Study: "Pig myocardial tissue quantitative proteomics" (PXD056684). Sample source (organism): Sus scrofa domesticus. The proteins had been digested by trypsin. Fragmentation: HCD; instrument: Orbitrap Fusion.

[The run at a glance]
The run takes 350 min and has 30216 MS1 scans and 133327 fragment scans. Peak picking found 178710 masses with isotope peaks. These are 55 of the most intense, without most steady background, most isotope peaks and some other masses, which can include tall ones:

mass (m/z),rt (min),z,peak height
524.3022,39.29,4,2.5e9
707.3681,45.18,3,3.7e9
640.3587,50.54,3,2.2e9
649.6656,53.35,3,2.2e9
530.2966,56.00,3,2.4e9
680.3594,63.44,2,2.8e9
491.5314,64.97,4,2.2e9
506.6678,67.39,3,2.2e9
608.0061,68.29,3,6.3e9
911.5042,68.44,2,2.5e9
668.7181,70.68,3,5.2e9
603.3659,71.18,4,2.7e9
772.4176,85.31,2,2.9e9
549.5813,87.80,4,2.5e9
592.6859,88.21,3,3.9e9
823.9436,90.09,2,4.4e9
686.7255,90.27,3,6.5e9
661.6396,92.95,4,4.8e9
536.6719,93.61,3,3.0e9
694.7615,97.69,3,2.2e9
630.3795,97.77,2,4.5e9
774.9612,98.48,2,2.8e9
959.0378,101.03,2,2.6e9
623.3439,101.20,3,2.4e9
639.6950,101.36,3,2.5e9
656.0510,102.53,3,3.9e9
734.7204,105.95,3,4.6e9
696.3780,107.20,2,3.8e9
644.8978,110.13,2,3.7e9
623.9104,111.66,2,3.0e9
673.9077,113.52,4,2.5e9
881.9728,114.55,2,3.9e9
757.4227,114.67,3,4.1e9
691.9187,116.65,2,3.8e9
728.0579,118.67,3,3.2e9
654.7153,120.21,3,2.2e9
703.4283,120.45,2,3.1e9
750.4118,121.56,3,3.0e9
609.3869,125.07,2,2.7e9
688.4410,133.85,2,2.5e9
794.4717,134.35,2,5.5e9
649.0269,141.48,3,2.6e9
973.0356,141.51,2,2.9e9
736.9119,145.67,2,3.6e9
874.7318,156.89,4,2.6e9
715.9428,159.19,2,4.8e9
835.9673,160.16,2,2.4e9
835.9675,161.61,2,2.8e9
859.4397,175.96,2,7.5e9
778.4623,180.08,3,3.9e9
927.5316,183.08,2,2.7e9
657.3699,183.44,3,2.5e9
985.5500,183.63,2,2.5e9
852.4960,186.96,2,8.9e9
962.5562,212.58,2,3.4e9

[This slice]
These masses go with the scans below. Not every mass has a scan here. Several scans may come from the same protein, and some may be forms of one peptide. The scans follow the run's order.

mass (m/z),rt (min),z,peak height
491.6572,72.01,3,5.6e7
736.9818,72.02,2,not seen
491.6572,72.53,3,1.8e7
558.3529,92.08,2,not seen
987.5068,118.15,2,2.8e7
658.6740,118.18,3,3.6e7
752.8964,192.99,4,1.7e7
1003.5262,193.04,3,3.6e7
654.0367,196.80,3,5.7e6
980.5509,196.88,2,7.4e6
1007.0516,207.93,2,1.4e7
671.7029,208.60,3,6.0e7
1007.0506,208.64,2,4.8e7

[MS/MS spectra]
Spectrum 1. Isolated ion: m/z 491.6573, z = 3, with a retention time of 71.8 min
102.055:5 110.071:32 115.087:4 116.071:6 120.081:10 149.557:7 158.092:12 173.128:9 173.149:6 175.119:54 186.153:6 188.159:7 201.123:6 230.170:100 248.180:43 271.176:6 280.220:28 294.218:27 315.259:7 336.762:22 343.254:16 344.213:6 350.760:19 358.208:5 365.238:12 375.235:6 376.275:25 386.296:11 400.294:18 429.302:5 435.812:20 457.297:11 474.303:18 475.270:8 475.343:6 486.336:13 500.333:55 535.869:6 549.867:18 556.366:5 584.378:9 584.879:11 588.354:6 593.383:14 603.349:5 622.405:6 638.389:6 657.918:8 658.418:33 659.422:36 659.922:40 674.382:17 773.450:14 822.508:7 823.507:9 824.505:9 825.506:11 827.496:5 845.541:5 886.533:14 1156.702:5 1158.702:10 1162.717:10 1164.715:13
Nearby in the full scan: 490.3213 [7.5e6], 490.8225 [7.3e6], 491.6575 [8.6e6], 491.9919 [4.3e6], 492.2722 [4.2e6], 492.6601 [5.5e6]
Candidate peptides:
* [TMT6plex]-K[TMT6plex]LVAEVSLR, probability 99%
Source protein: Protein-glutamine gamma-glutamyltransferase 2 (TGM2, A0A0B8RZZ6)
Fragment matches:
102.055 5 immonium E
110.071 32 ?
115.087 4 ?
116.071 6 ?
120.081 10 ?
149.557 7 ?
158.092 12 y1-NH3
173.128 9 ?
173.149 6 ?
175.119 54 y1
186.153 6 ?
188.159 7 ?
201.123 6 ?
230.170 100 cleaved tag
248.180 43 ?
271.176 6 y2-NH3
280.220 28 ?
294.218 27 b1++
315.259 7 ?
336.762 22 ?
343.254 16 ?
344.213 6 ?
350.760 19 b2++
358.208 5 y3-NH3
365.238 12 ?
375.235 6 y3
376.275 25 ?
386.296 11 ?
400.294 18 b3++
429.302 5 ?
435.812 20 b4++
457.297 11 ?
474.303 18 y4
475.270 8 ?
475.343 6 ?
486.336 13 ?
500.333 55 b5++
535.869 6 ?
549.867 18 b6++
556.366 5 ?
584.378 9 b7-H2O++
584.879 11 b7-H2O++ isotope
588.354 6 ?
593.383 14 b7++
603.349 5 y5
622.405 6 ?
638.389 6 ?
657.918 8 ?
658.418 33 ?
659.422 36 ?
659.922 40 ?
674.382 17 y6
773.450 14 y7
822.508 7 ?
823.507 9 ?
824.505 9 ?
825.506 11 ?
827.496 5 ?
845.541 5 ?
886.533 14 y8
1156.702 5 ?
1158.702 10 ?
1162.717 10 ?
1164.715 13 ?

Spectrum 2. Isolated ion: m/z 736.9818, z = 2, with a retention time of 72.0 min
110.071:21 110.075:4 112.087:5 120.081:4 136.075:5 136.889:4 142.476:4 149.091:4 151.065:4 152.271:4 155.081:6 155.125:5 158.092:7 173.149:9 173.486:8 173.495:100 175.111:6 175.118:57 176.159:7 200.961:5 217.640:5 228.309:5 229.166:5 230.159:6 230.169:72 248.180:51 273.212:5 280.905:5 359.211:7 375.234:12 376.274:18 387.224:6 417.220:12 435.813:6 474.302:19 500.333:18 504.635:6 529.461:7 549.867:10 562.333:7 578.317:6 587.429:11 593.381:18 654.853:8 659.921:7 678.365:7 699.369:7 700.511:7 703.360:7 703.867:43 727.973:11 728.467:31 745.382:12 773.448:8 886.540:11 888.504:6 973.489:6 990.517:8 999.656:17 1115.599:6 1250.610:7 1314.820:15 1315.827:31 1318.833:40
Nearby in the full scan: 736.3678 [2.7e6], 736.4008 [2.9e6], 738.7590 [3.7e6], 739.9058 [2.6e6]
The same neutral mass as scan 1, in a different charge state and at about the same time. Shared peaks include scan 1's b5++, b6++, b7++, y1, y3, y4, y7 and y8.
Candidate peptides:
* [TMT6plex]-K[TMT6plex]LVAEVSLR, probability 99%
Source protein: Protein-glutamine gamma-glutamyltransferase 2 (TGM2, A0A0B8RZZ6)
Fragment matches:
110.071 21 ?
110.075 4 ?
112.087 5 immonium R-NH3
120.081 4 ?
136.075 5 ?
136.889 4 ?
142.476 4 ?
149.091 4 ?
151.065 4 ?
152.271 4 ?
155.081 6 ?
155.125 5 ?
158.092 7 y1-NH3
173.149 9 ?
173.486 8 ?
173.495 100 ?
175.111 6 ?
175.118 57 y1
176.159 7 ?
200.961 5 ?
217.640 5 ?
228.309 5 ?
229.166 5 ?
230.159 6 ?
230.169 72 cleaved tag
248.180 51 ?
273.212 5 ?
280.905 5 ?
359.211 7 ?
375.234 12 y3
376.274 18 ?
387.224 6 y7++
417.220 12 ?
435.813 6 b4++
474.302 19 y4
500.333 18 b5++
504.635 6 ?
529.461 7 ?
549.867 10 b6++
562.333 7 ?
578.317 6 ?
587.429 11 b1
593.381 18 b7++
654.853 8 ?
659.921 7 ?
678.365 7 ?
699.369 7 ?
700.511 7 b2
703.360 7 ?
703.867 43 ?
727.973 11 precursor-H2O++
728.467 31 precursor-NH3++
745.382 12 ?
773.448 8 y7
886.540 11 y8
888.504 6 ?
973.489 6 ?
990.517 8 ?
999.656 17 b5
1115.599 6 ?
1250.610 7 ?
1314.820 15 ?
1315.827 31 ?
1318.833 40 ?

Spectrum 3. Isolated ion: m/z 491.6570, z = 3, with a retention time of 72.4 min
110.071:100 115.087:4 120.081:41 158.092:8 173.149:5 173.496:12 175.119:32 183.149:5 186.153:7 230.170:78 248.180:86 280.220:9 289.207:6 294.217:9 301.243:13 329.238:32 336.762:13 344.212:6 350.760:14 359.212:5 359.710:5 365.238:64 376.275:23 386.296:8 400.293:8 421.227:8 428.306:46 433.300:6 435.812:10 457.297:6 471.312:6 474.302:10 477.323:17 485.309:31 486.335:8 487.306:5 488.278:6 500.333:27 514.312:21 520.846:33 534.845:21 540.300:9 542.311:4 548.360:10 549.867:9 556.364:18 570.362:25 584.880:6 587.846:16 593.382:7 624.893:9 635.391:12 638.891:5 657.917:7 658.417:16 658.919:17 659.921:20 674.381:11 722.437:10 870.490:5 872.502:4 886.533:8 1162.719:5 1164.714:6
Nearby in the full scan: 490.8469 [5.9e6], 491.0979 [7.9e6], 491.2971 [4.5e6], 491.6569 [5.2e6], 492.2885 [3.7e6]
Same neutral mass as scan 2, at another charge and at about the same time. Recurring here: that scan's b4++, b5++, b6++, b7++, y1, y4 and y8.
Candidate peptides:
* [TMT6plex]-K[TMT6plex]LVAEVSLR, probability 90%
Source protein: Protein-glutamine gamma-glutamyltransferase 2 (TGM2, A0A0B8RZZ6)
Fragment matches:
110.071 100 ?
115.087 4 ?
120.081 41 ?
158.092 8 y1-NH3
173.149 5 ?
173.496 12 ?
175.119 32 y1
183.149 5 ?
186.153 7 ?
230.170 78 cleaved tag
248.180 86 ?
280.220 9 ?
289.207 6 ?
294.217 9 b1++
301.243 13 ?
329.238 32 ?
336.762 13 ?
344.212 6 ?
350.760 14 b2++
359.212 5 ?
359.710 5 ?
365.238 64 ?
376.275 23 ?
386.296 8 ?
400.293 8 b3++
421.227 8 ?
428.306 46 ?
433.300 6 ?
435.812 10 b4++
457.297 6 ?
471.312 6 ?
474.302 10 y4
477.323 17 ?
485.309 31 ?
486.335 8 ?
487.306 5 ?
488.278 6 ?
500.333 27 b5++
514.312 21 ?
520.846 33 ?
534.845 21 ?
540.300 9 ?
542.311 4 ?
548.360 10 ?
549.867 9 b6++
556.364 18 ?
570.362 25 ?
584.880 6 ?
587.846 16 ?
593.382 7 b7++
624.893 9 ?
635.391 12 ?
638.891 5 ?
657.917 7 ?
658.417 16 ?
658.919 17 ?
659.921 20 ?
674.381 11 y6
722.437 10 ?
870.490 5 ?
872.502 4 ?
886.533 8 y8
1162.719 5 ?
1164.714 6 ?

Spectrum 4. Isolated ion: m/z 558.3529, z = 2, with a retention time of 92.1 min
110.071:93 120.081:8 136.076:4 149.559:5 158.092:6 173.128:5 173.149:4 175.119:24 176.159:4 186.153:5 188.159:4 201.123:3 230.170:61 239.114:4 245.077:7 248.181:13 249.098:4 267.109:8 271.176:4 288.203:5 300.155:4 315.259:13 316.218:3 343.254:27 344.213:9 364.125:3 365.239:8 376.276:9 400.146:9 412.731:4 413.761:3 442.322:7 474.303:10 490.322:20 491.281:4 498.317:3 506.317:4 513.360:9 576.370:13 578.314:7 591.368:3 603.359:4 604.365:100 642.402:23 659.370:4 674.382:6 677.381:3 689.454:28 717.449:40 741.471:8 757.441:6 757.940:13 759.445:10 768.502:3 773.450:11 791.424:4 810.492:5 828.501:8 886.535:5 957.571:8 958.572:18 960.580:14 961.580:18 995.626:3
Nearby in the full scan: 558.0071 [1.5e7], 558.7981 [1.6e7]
Relative to scan 2, this peptide measures about 357.26 Da lighter. Recurring here: scan 2's y1, y4 and y7. Shifted by that mass: scan 2's b2 to 343.254 (b1 here), b5 to 642.402 (b4 here).
Candidate peptides:
* [TMT6plex]-LVAEVSLR, probability 99%
Source protein: Protein-glutamine gamma-glutamyltransferase 2 (TGM2, A0A0B8RZZ6)
Fragment matches:
110.071 93 ?
120.081 8 ?
136.076 4 ?
149.559 5 ?
158.092 6 y1-NH3
173.128 5 ?
173.149 4 ?
175.119 24 y1
176.159 4 ?
186.153 5 ?
188.159 4 ?
201.123 3 ?
230.170 61 cleaved tag
239.114 4 ?
245.077 7 ?
248.181 13 ?
249.098 4 ?
267.109 8 ?
271.176 4 y2-NH3
288.203 5 y2
300.155 4 internal VAE
315.259 13 a1
316.218 3 ?
343.254 27 b1
344.213 9 ?
364.125 3 ?
365.239 8 ?
376.276 9 ?
400.146 9 ?
412.731 4 ?
413.761 3 ?
442.322 7 b2
474.303 10 y4
490.322 20 ?
491.281 4 ?
498.317 3 ?
506.317 4 ?
513.360 9 b3
576.370 13 ?
578.314 7 ?
591.368 3 ?
603.359 4 ?
604.365 100 ?
642.402 23 b4
659.370 4 ?
674.382 6 y6
677.381 3 ?
689.454 28 ?
717.449 40 ?
741.471 8 b5
757.441 6 ?
757.940 13 ?
759.445 10 ?
768.502 3 ?
773.450 11 y7
791.424 4 ?
810.492 5 b6-H2O
828.501 8 b6
886.535 5 ?
957.571 8 ?
958.572 18 ?
960.580 14 ?
961.580 18 ?
995.626 3 ?

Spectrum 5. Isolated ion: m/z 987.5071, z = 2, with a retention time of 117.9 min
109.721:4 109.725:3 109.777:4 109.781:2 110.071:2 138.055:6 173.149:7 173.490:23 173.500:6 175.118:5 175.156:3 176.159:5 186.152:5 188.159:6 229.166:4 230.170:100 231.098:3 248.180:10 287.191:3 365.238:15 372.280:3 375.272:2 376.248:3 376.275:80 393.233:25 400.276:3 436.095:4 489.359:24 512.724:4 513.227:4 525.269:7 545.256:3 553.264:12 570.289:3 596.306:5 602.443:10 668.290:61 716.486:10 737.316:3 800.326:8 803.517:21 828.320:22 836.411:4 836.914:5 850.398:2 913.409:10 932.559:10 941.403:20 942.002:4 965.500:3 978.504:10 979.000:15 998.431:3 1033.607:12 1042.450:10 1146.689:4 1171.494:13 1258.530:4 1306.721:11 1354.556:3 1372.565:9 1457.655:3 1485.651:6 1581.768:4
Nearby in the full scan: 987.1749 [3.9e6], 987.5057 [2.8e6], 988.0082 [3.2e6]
Candidate peptides:
* [TMT6plex]-YC[Carbamidomethyl]DC[Carbamidomethyl]LTESNLIK[TMT6plex], probability 99%
Source protein: Protein-glutamine gamma-glutamyltransferase 2 (TGM2, A0A0B8RZZ6)
Fragment matches:
109.721 4 ?
109.725 3 ?
109.777 4 ?
109.781 2 ?
110.071 2 ?
138.055 6 ?
173.149 7 ?
173.490 23 ?
173.500 6 ?
175.118 5 ?
175.156 3 ?
176.159 5 ?
186.152 5 ?
188.159 6 ?
229.166 4 ?
230.170 100 cleaved tag
231.098 3 internal TE
248.180 10 ?
287.191 3 ?
365.238 15 a1
372.280 3 ?
375.272 2 ?
376.248 3 ?
376.275 80 y1
393.233 25 b1
400.276 3 ?
436.095 4 internal C[Carbamidomethyl]DC[Carbamidomethyl]
489.359 24 y2
512.724 4 ?
513.227 4 ?
525.269 7 a2
545.256 3 ?
553.264 12 b2
570.289 3 ?
596.306 5 ?
602.443 10 y3
668.290 61 b3
716.486 10 y4
737.316 3 ?
800.326 8 a4
803.517 21 y5
828.320 22 b4
836.411 4 ?
836.914 5 ?
850.398 2 ?
913.409 10 a5
932.559 10 y6
941.403 20 b5
942.002 4 ?
965.500 3 ?
978.504 10 precursor-H2O++
979.000 15 precursor-NH3++
998.431 3 ?
1033.607 12 y7
1042.450 10 b6
1146.689 4 y8
1171.494 13 b7
1258.530 4 b8
1306.721 11 y9
1354.556 3 b9-H2O
1372.565 9 b9
1457.655 3 a10
1485.651 6 b10
1581.768 4 y11

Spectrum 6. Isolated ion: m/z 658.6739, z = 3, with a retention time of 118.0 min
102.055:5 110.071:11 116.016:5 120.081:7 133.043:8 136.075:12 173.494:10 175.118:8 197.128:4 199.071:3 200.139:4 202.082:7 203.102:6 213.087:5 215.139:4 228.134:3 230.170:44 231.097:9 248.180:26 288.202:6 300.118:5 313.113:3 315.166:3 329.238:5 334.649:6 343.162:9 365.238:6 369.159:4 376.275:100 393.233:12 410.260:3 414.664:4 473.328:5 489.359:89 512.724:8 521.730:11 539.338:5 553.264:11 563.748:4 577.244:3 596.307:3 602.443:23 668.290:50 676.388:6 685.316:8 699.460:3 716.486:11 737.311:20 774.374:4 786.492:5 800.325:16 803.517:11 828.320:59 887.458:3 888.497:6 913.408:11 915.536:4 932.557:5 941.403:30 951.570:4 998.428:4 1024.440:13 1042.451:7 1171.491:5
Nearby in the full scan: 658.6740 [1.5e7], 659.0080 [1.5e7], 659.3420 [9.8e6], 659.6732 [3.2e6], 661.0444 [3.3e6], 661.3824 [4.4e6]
Same neutral mass as scan 5, in a different charge state and at about the same time. The peaks in common include that scan's b6, b7, y1, y2, y3, y4, y5 and y6.
Candidate peptides:
* [TMT6plex]-YC[Carbamidomethyl]DC[Carbamidomethyl]LTESNLIK[TMT6plex], probability 99%
Source protein: Protein-glutamine gamma-glutamyltransferase 2 (TGM2, A0A0B8RZZ6)
Fragment matches:
102.055 5 immonium E
110.071 11 ?
116.016 5 ?
120.081 7 ?
133.043 8 immonium C(cam)
136.075 12 immonium Y
173.494 10 ?
175.118 8 ?
197.128 4 internal LT-H2O
199.071 3 ?
200.139 4 internal NL-CO
202.082 7 internal SN
203.102 6 internal TE-CO
213.087 5 internal TE-H2O
215.139 4 internal LT
228.134 3 internal NL
230.170 44 cleaved tag
231.097 9 internal TE
248.180 26 ?
288.202 6 ?
300.118 5 ?
313.113 3 ?
315.166 3 internal SNL
329.238 5 ?
334.649 6 ?
343.162 9 ?
365.238 6 a1
369.159 4 ?
376.275 100 y1
393.233 12 b1
410.260 3 ?
414.664 4 ?
473.328 5 ?
489.359 89 y2
512.724 8 ?
521.730 11 ?
539.338 5 ?
553.264 11 b2
563.748 4 ?
577.244 3 ?
596.307 3 ?
602.443 23 y3
668.290 50 b3
676.388 6 ?
685.316 8 ?
699.460 3 y4-NH3
716.486 11 y4
737.311 20 ?
774.374 4 ?
786.492 5 y5-NH3
800.325 16 a4
803.517 11 y5
828.320 59 b4
887.458 3 ?
888.497 6 ?
913.408 11 a5
915.536 4 y6-NH3
932.557 5 y6
941.403 30 b5
951.570 4 ?
998.428 4 ?
1024.440 13 b6-H2O
1042.451 7 b6
1171.491 5 b7

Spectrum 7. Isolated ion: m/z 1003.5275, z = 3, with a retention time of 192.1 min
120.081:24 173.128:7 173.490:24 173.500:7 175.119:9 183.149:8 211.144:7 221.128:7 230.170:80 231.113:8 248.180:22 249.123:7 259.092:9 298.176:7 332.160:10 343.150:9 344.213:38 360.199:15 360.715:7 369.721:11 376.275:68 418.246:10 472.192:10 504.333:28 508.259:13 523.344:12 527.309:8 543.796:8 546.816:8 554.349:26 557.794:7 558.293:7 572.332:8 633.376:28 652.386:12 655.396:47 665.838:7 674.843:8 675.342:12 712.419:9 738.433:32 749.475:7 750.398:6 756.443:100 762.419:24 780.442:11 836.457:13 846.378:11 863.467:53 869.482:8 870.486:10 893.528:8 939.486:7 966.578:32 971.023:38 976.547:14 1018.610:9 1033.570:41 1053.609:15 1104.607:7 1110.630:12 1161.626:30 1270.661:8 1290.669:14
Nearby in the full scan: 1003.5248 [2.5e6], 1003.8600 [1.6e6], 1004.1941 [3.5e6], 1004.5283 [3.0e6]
Candidate peptides:
* [TMT6plex]-NPLTTPLSGC[Carbamidomethyl]TFTVEGAGLTEEQK[TMT6plex], probability 99%
Source protein: Protein-glutamine gamma-glutamyltransferase 2 (TGM2, A0A0B8RZZ6)
Fragment matches:
120.081 24 immonium F
173.128 7 ?
173.490 24 ?
173.500 7 ?
175.119 9 ?
183.149 8 internal PL-CO
211.144 7 internal PL
221.128 7 internal TF-CO
230.170 80 cleaved tag
231.113 8 internal TF-H2O
248.180 22 ?
249.123 7 internal TF
259.092 9 internal EE
298.176 7 internal PLS
332.160 10 ?
343.150 9 ?
344.213 38 b1
360.199 15 ?
360.715 7 ?
369.721 11 ?
376.275 68 y1
418.246 10 ?
472.192 10 ?
504.333 28 y2
508.259 13 ?
523.344 12 ?
527.309 8 ?
543.796 8 y8-H2O++
546.816 8 ?
554.349 26 b3
557.794 7 ?
558.293 7 ?
572.332 8 ?
633.376 28 y3
652.386 12 ?
655.396 47 b4
665.838 7 ?
674.843 8 ?
675.342 12 ?
712.419 9 ?
738.433 32 b5-H2O
749.475 7 ?
750.398 6 ?
756.443 100 b5
762.419 24 y4
780.442 11 ?
836.457 13 ?
846.378 11 ?
863.467 53 y5
869.482 8 ?
870.486 10 ?
893.528 8 ?
939.486 7 ?
966.578 32 b7
971.023 38 ?
976.547 14 y6
1018.610 9 ?
1033.570 41 y7
1053.609 15 b8
1104.607 7 y8
1110.630 12 b9
1161.626 30 y9
1270.661 8 b10
1290.669 14 y10

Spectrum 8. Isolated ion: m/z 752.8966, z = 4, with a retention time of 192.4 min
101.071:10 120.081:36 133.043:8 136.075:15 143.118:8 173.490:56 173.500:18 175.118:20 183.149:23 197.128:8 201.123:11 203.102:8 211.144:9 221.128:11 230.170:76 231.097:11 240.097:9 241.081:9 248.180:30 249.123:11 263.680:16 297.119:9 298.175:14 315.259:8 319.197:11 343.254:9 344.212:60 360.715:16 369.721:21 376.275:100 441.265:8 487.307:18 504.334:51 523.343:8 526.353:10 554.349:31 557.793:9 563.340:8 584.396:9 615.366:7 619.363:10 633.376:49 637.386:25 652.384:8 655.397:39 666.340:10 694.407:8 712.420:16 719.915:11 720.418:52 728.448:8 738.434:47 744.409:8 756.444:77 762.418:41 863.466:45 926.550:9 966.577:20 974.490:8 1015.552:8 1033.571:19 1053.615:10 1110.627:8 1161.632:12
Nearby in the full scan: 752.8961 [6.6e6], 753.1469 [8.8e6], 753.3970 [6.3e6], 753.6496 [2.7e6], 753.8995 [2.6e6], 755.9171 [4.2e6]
Same neutral mass as scan 7, at another charge and at about the same time. Recurring here: that scan's b9, y1, y2, y3, y4, y5, y7 and y9.
Candidate peptides:
* [TMT6plex]-NPLTTPLSGC[Carbamidomethyl]TFTVEGAGLTEEQK[TMT6plex], probability 99%
Source protein: Protein-glutamine gamma-glutamyltransferase 2 (TGM2, A0A0B8RZZ6)
Fragment matches:
101.071 10 immonium Q
120.081 36 immonium F
133.043 8 immonium C(cam)
136.075 15 ?
143.118 8 ?
173.490 56 ?
173.500 18 ?
175.118 20 ?
183.149 23 internal PL-CO
197.128 8 ?
201.123 11 internal LS
203.102 8 internal TT
211.144 9 internal PL
221.128 11 internal TF-CO
230.170 76 cleaved tag
231.097 11 internal TE
240.097 9 ?
241.081 9 ?
248.180 30 ?
249.123 11 internal TF
263.680 16 ?
297.119 9 ?
298.175 14 internal PLS
315.259 8 ?
319.197 11 ?
343.254 9 ?
344.212 60 b1
360.715 16 ?
369.721 21 ?
376.275 100 y1
441.265 8 b2
487.307 18 y2-NH3
504.334 51 y2
523.343 8 ?
526.353 10 a3
554.349 31 b3
557.793 9 ?
563.340 8 ?
584.396 9 ?
615.366 7 y3-H2O
619.363 10 ?
633.376 49 y3
637.386 25 b4-H2O
652.384 8 ?
655.397 39 b4
666.340 10 ?
694.407 8 ?
712.420 16 ?
719.915 11 ?
720.418 52 ?
728.448 8 a5
738.434 47 b5-H2O
744.409 8 y4-H2O
756.444 77 b5
762.418 41 y4
863.466 45 y5
926.550 9 ?
966.577 20 b7
974.490 8 ?
1015.552 8 y7-H2O
1033.571 19 y7
1053.615 10 b8
1110.627 8 b9
1161.632 12 y9

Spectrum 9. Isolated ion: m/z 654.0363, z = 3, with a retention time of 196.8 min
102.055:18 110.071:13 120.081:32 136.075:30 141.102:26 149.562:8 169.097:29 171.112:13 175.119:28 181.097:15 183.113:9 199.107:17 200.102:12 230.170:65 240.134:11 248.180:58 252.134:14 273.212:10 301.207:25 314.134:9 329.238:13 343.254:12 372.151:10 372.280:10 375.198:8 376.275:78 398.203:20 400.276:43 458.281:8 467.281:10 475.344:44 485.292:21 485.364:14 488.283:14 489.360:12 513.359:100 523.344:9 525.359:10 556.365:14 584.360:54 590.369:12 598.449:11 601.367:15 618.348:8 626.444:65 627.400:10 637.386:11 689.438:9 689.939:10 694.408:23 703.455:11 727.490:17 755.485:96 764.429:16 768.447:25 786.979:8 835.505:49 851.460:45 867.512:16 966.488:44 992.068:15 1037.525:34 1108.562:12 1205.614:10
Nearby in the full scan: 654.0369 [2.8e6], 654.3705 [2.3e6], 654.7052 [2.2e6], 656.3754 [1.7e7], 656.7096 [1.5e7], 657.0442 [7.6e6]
Candidate peptides:
* [TMT6plex]-GLLIEPAAN[Deamidated]SYLLAER, probability 99%
Source protein: Protein-glutamine gamma-glutamyltransferase 2 (TGM2, A0A0B8RZZ6)
Fragment matches:
102.055 18 immonium E
110.071 13 ?
120.081 32 ?
136.075 30 immonium Y
141.102 26 ?
149.562 8 ?
169.097 29 ?
171.112 13 ?
175.119 28 y1
181.097 15 ?
183.113 9 ?
199.107 17 ?
200.102 12 ?
230.170 65 cleaved tag
240.134 11 internal PAA
248.180 58 ?
252.134 14 ?
273.212 10 ?
301.207 25 ?
314.134 9 ?
329.238 13 ?
343.254 12 ?
372.151 10 ?
372.280 10 a2
375.198 8 y3
376.275 78 ?
398.203 20 ?
400.276 43 b2
458.281 8 ?
467.281 10 ?
475.344 44 ?
485.292 21 ?
485.364 14 a3
488.283 14 y4
489.360 12 ?
513.359 100 b3
523.344 9 ?
525.359 10 ?
556.365 14 ?
584.360 54 ?
590.369 12 ?
598.449 11 a4
601.367 15 y5
618.348 8 ?
626.444 65 b4
627.400 10 ?
637.386 11 ?
689.438 9 ?
689.939 10 ?
694.408 23 ?
703.455 11 ?
727.490 17 a5
755.485 96 b5
764.429 16 y6
768.447 25 ?
786.979 8 ?
835.505 49 ?
851.460 45 y7
867.512 16 ?
966.488 44 y8
992.068 15 ?
1037.525 34 y9
1108.562 12 y10
1205.614 10 y11

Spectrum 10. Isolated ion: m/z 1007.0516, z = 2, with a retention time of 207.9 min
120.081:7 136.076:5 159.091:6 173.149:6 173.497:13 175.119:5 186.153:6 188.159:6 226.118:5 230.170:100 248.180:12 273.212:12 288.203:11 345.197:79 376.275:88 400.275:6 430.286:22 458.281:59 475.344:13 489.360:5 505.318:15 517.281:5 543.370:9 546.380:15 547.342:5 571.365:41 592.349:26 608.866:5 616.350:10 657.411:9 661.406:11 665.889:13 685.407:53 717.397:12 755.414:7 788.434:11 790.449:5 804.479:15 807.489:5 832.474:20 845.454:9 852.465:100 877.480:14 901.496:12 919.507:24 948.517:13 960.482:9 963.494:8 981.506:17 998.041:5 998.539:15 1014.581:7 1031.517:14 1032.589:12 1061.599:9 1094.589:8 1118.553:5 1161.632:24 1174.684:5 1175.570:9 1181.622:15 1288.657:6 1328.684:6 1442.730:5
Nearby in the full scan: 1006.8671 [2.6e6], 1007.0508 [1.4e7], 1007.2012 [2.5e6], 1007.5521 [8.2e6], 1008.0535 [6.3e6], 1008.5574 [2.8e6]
Candidate peptides:
* [TMT6plex]-DLLNFSLEPYSEK[TMT6plex], probability 99%
Source protein: Protein-glutamine gamma-glutamyltransferase 2 (TGM2, A0A0B8RZZ6)
Fragment matches:
120.081 7 immonium F
136.076 5 immonium Y
159.091 6 ?
173.149 6 ?
173.497 13 ?
175.119 5 ?
186.153 6 ?
188.159 6 ?
226.118 5 ?
230.170 100 cleaved tag
248.180 12 ?
273.212 12 ?
288.203 11 ?
345.197 79 b1
376.275 88 y1
400.275 6 ?
430.286 22 a2
458.281 59 b2
475.344 13 ?
489.360 5 ?
505.318 15 y2
517.281 5 ?
543.370 9 a3
546.380 15 ?
547.342 5 ?
571.365 41 b3
592.349 26 y3
608.866 5 ?
616.350 10 ?
657.411 9 a4
661.406 11 ?
665.889 13 ?
685.407 53 b4
717.397 12 ?
755.414 7 y4
788.434 11 ?
790.449 5 ?
804.479 15 a5
807.489 5 ?
832.474 20 b5
845.454 9 ?
852.465 100 y5
877.480 14 ?
901.496 12 b6-H2O
919.507 24 b6
948.517 13 ?
960.482 9 ?
963.494 8 y6-H2O
981.506 17 y6
998.041 5 precursor-H2O++
998.539 15 precursor-NH3++
1014.581 7 b7-H2O
1031.517 14 ?
1032.589 12 b7
1061.599 9 ?
1094.589 8 y7
1118.553 5 ?
1161.632 24 b8
1174.684 5 ?
1175.570 9 ?
1181.622 15 y8
1288.657 6 ?
1328.684 6 y9
1442.730 5 y10

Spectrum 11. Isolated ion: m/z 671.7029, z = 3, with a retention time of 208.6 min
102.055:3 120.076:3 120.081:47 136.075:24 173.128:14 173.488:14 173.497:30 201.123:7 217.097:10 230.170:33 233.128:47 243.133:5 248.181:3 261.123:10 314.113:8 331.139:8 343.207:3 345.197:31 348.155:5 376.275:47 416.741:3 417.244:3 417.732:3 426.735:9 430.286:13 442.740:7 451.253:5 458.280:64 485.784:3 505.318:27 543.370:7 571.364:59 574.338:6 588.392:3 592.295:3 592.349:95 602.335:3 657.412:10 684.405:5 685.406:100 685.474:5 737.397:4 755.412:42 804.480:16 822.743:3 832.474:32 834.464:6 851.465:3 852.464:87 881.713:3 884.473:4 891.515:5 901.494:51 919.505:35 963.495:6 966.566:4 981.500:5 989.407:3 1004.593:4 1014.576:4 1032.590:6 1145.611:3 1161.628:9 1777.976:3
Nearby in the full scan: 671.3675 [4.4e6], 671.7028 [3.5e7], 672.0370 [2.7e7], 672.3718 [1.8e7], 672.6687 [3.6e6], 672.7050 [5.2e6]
Same neutral mass as scan 10, at another charge. Recurring here: that scan's b7, b8, y1, y2, y3, y4, y5 and y6.
Candidate peptides:
* [TMT6plex]-DLLNFSLEPYSEK[TMT6plex], probability 99%
Source protein: Protein-glutamine gamma-glutamyltransferase 2 (TGM2, A0A0B8RZZ6)
Fragment matches:
102.055 3 immonium E
120.076 3 ?
120.081 47 immonium F
136.075 24 immonium Y
173.128 14 internal SL-CO
173.488 14 ?
173.497 30 ?
201.123 7 internal SL
217.097 10 ?
230.170 33 cleaved tag
233.128 47 internal PY-CO
243.133 5 internal LE
248.181 3 ?
261.123 10 internal PY
314.113 8 ?
331.139 8 ?
343.207 3 ?
345.197 31 b1
348.155 5 internal PYS
376.275 47 y1
416.741 3 ?
417.244 3 ?
417.732 3 y5-H2O++
426.735 9 y5++
430.286 13 a2
442.740 7 ?
451.253 5 ?
458.280 64 b2
485.784 3 ?
505.318 27 y2
543.370 7 a3
571.364 59 b3
574.338 6 y3-H2O
588.392 3 ?
592.295 3 ?
592.349 95 y3
602.335 3 ?
657.412 10 a4
684.405 5 ?
685.406 100 b4
685.474 5 ?
737.397 4 y4-H2O
755.412 42 y4
804.480 16 a5
822.743 3 ?
832.474 32 b5
834.464 6 ?
851.465 3 ?
852.464 87 y5
881.713 3 ?
884.473 4 ?
891.515 5 a6
901.494 51 b6-H2O
919.505 35 b6
963.495 6 y6-H2O
966.566 4 ?
981.500 5 y6
989.407 3 ?
1004.593 4 a7
1014.576 4 b7-H2O
1032.590 6 b7
1145.611 3 ?
1161.628 9 b8
1777.976 3 ?

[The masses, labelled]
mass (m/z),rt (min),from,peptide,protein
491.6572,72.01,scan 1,[TMT6plex]-K[TMT6plex]LVAEVSLR,TGM2
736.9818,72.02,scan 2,[TMT6plex]-K[TMT6plex]LVAEVSLR,TGM2
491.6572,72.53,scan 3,[TMT6plex]-K[TMT6plex]LVAEVSLR,TGM2
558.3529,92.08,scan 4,[TMT6plex]-LVAEVSLR,TGM2
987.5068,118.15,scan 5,[TMT6plex]-YC[Carbamidomethyl]DC[Carbamidomethyl]LTESNLIK[TMT6plex],TGM2
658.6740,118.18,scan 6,[TMT6plex]-YC[Carbamidomethyl]DC[Carbamidomethyl]LTESNLIK[TMT6plex],TGM2
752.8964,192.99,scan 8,[TMT6plex]-NPLTTPLSGC[Carbamidomethyl]TFTVEGAGLTEEQK[TMT6plex],TGM2
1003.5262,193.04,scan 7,[TMT6plex]-NPLTTPLSGC[Carbamidomethyl]TFTVEGAGLTEEQK[TMT6plex],TGM2
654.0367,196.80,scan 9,[TMT6plex]-GLLIEPAAN[Deamidated]SYLLAER,TGM2
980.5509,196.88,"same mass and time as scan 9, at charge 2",[TMT6plex]-GLLIEPAAN[Deamidated]SYLLAER,TGM2
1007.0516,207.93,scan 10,[TMT6plex]-DLLNFSLEPYSEK[TMT6plex],TGM2
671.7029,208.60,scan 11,[TMT6plex]-DLLNFSLEPYSEK[TMT6plex],TGM2
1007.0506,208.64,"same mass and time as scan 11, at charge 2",[TMT6plex]-DLLNFSLEPYSEK[TMT6plex],TGM2

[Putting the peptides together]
- Scans 1, 2, 3, 4, 5, 6, 7, 8, 9, 10 and 11: 6 peptides of Protein-glutamine gamma-glutamyltransferase 2 (TGM2, A0A0B8RZZ6). These scans cover residues 528-540, 551-562, 565-580 and 602-634 of its 687 residues.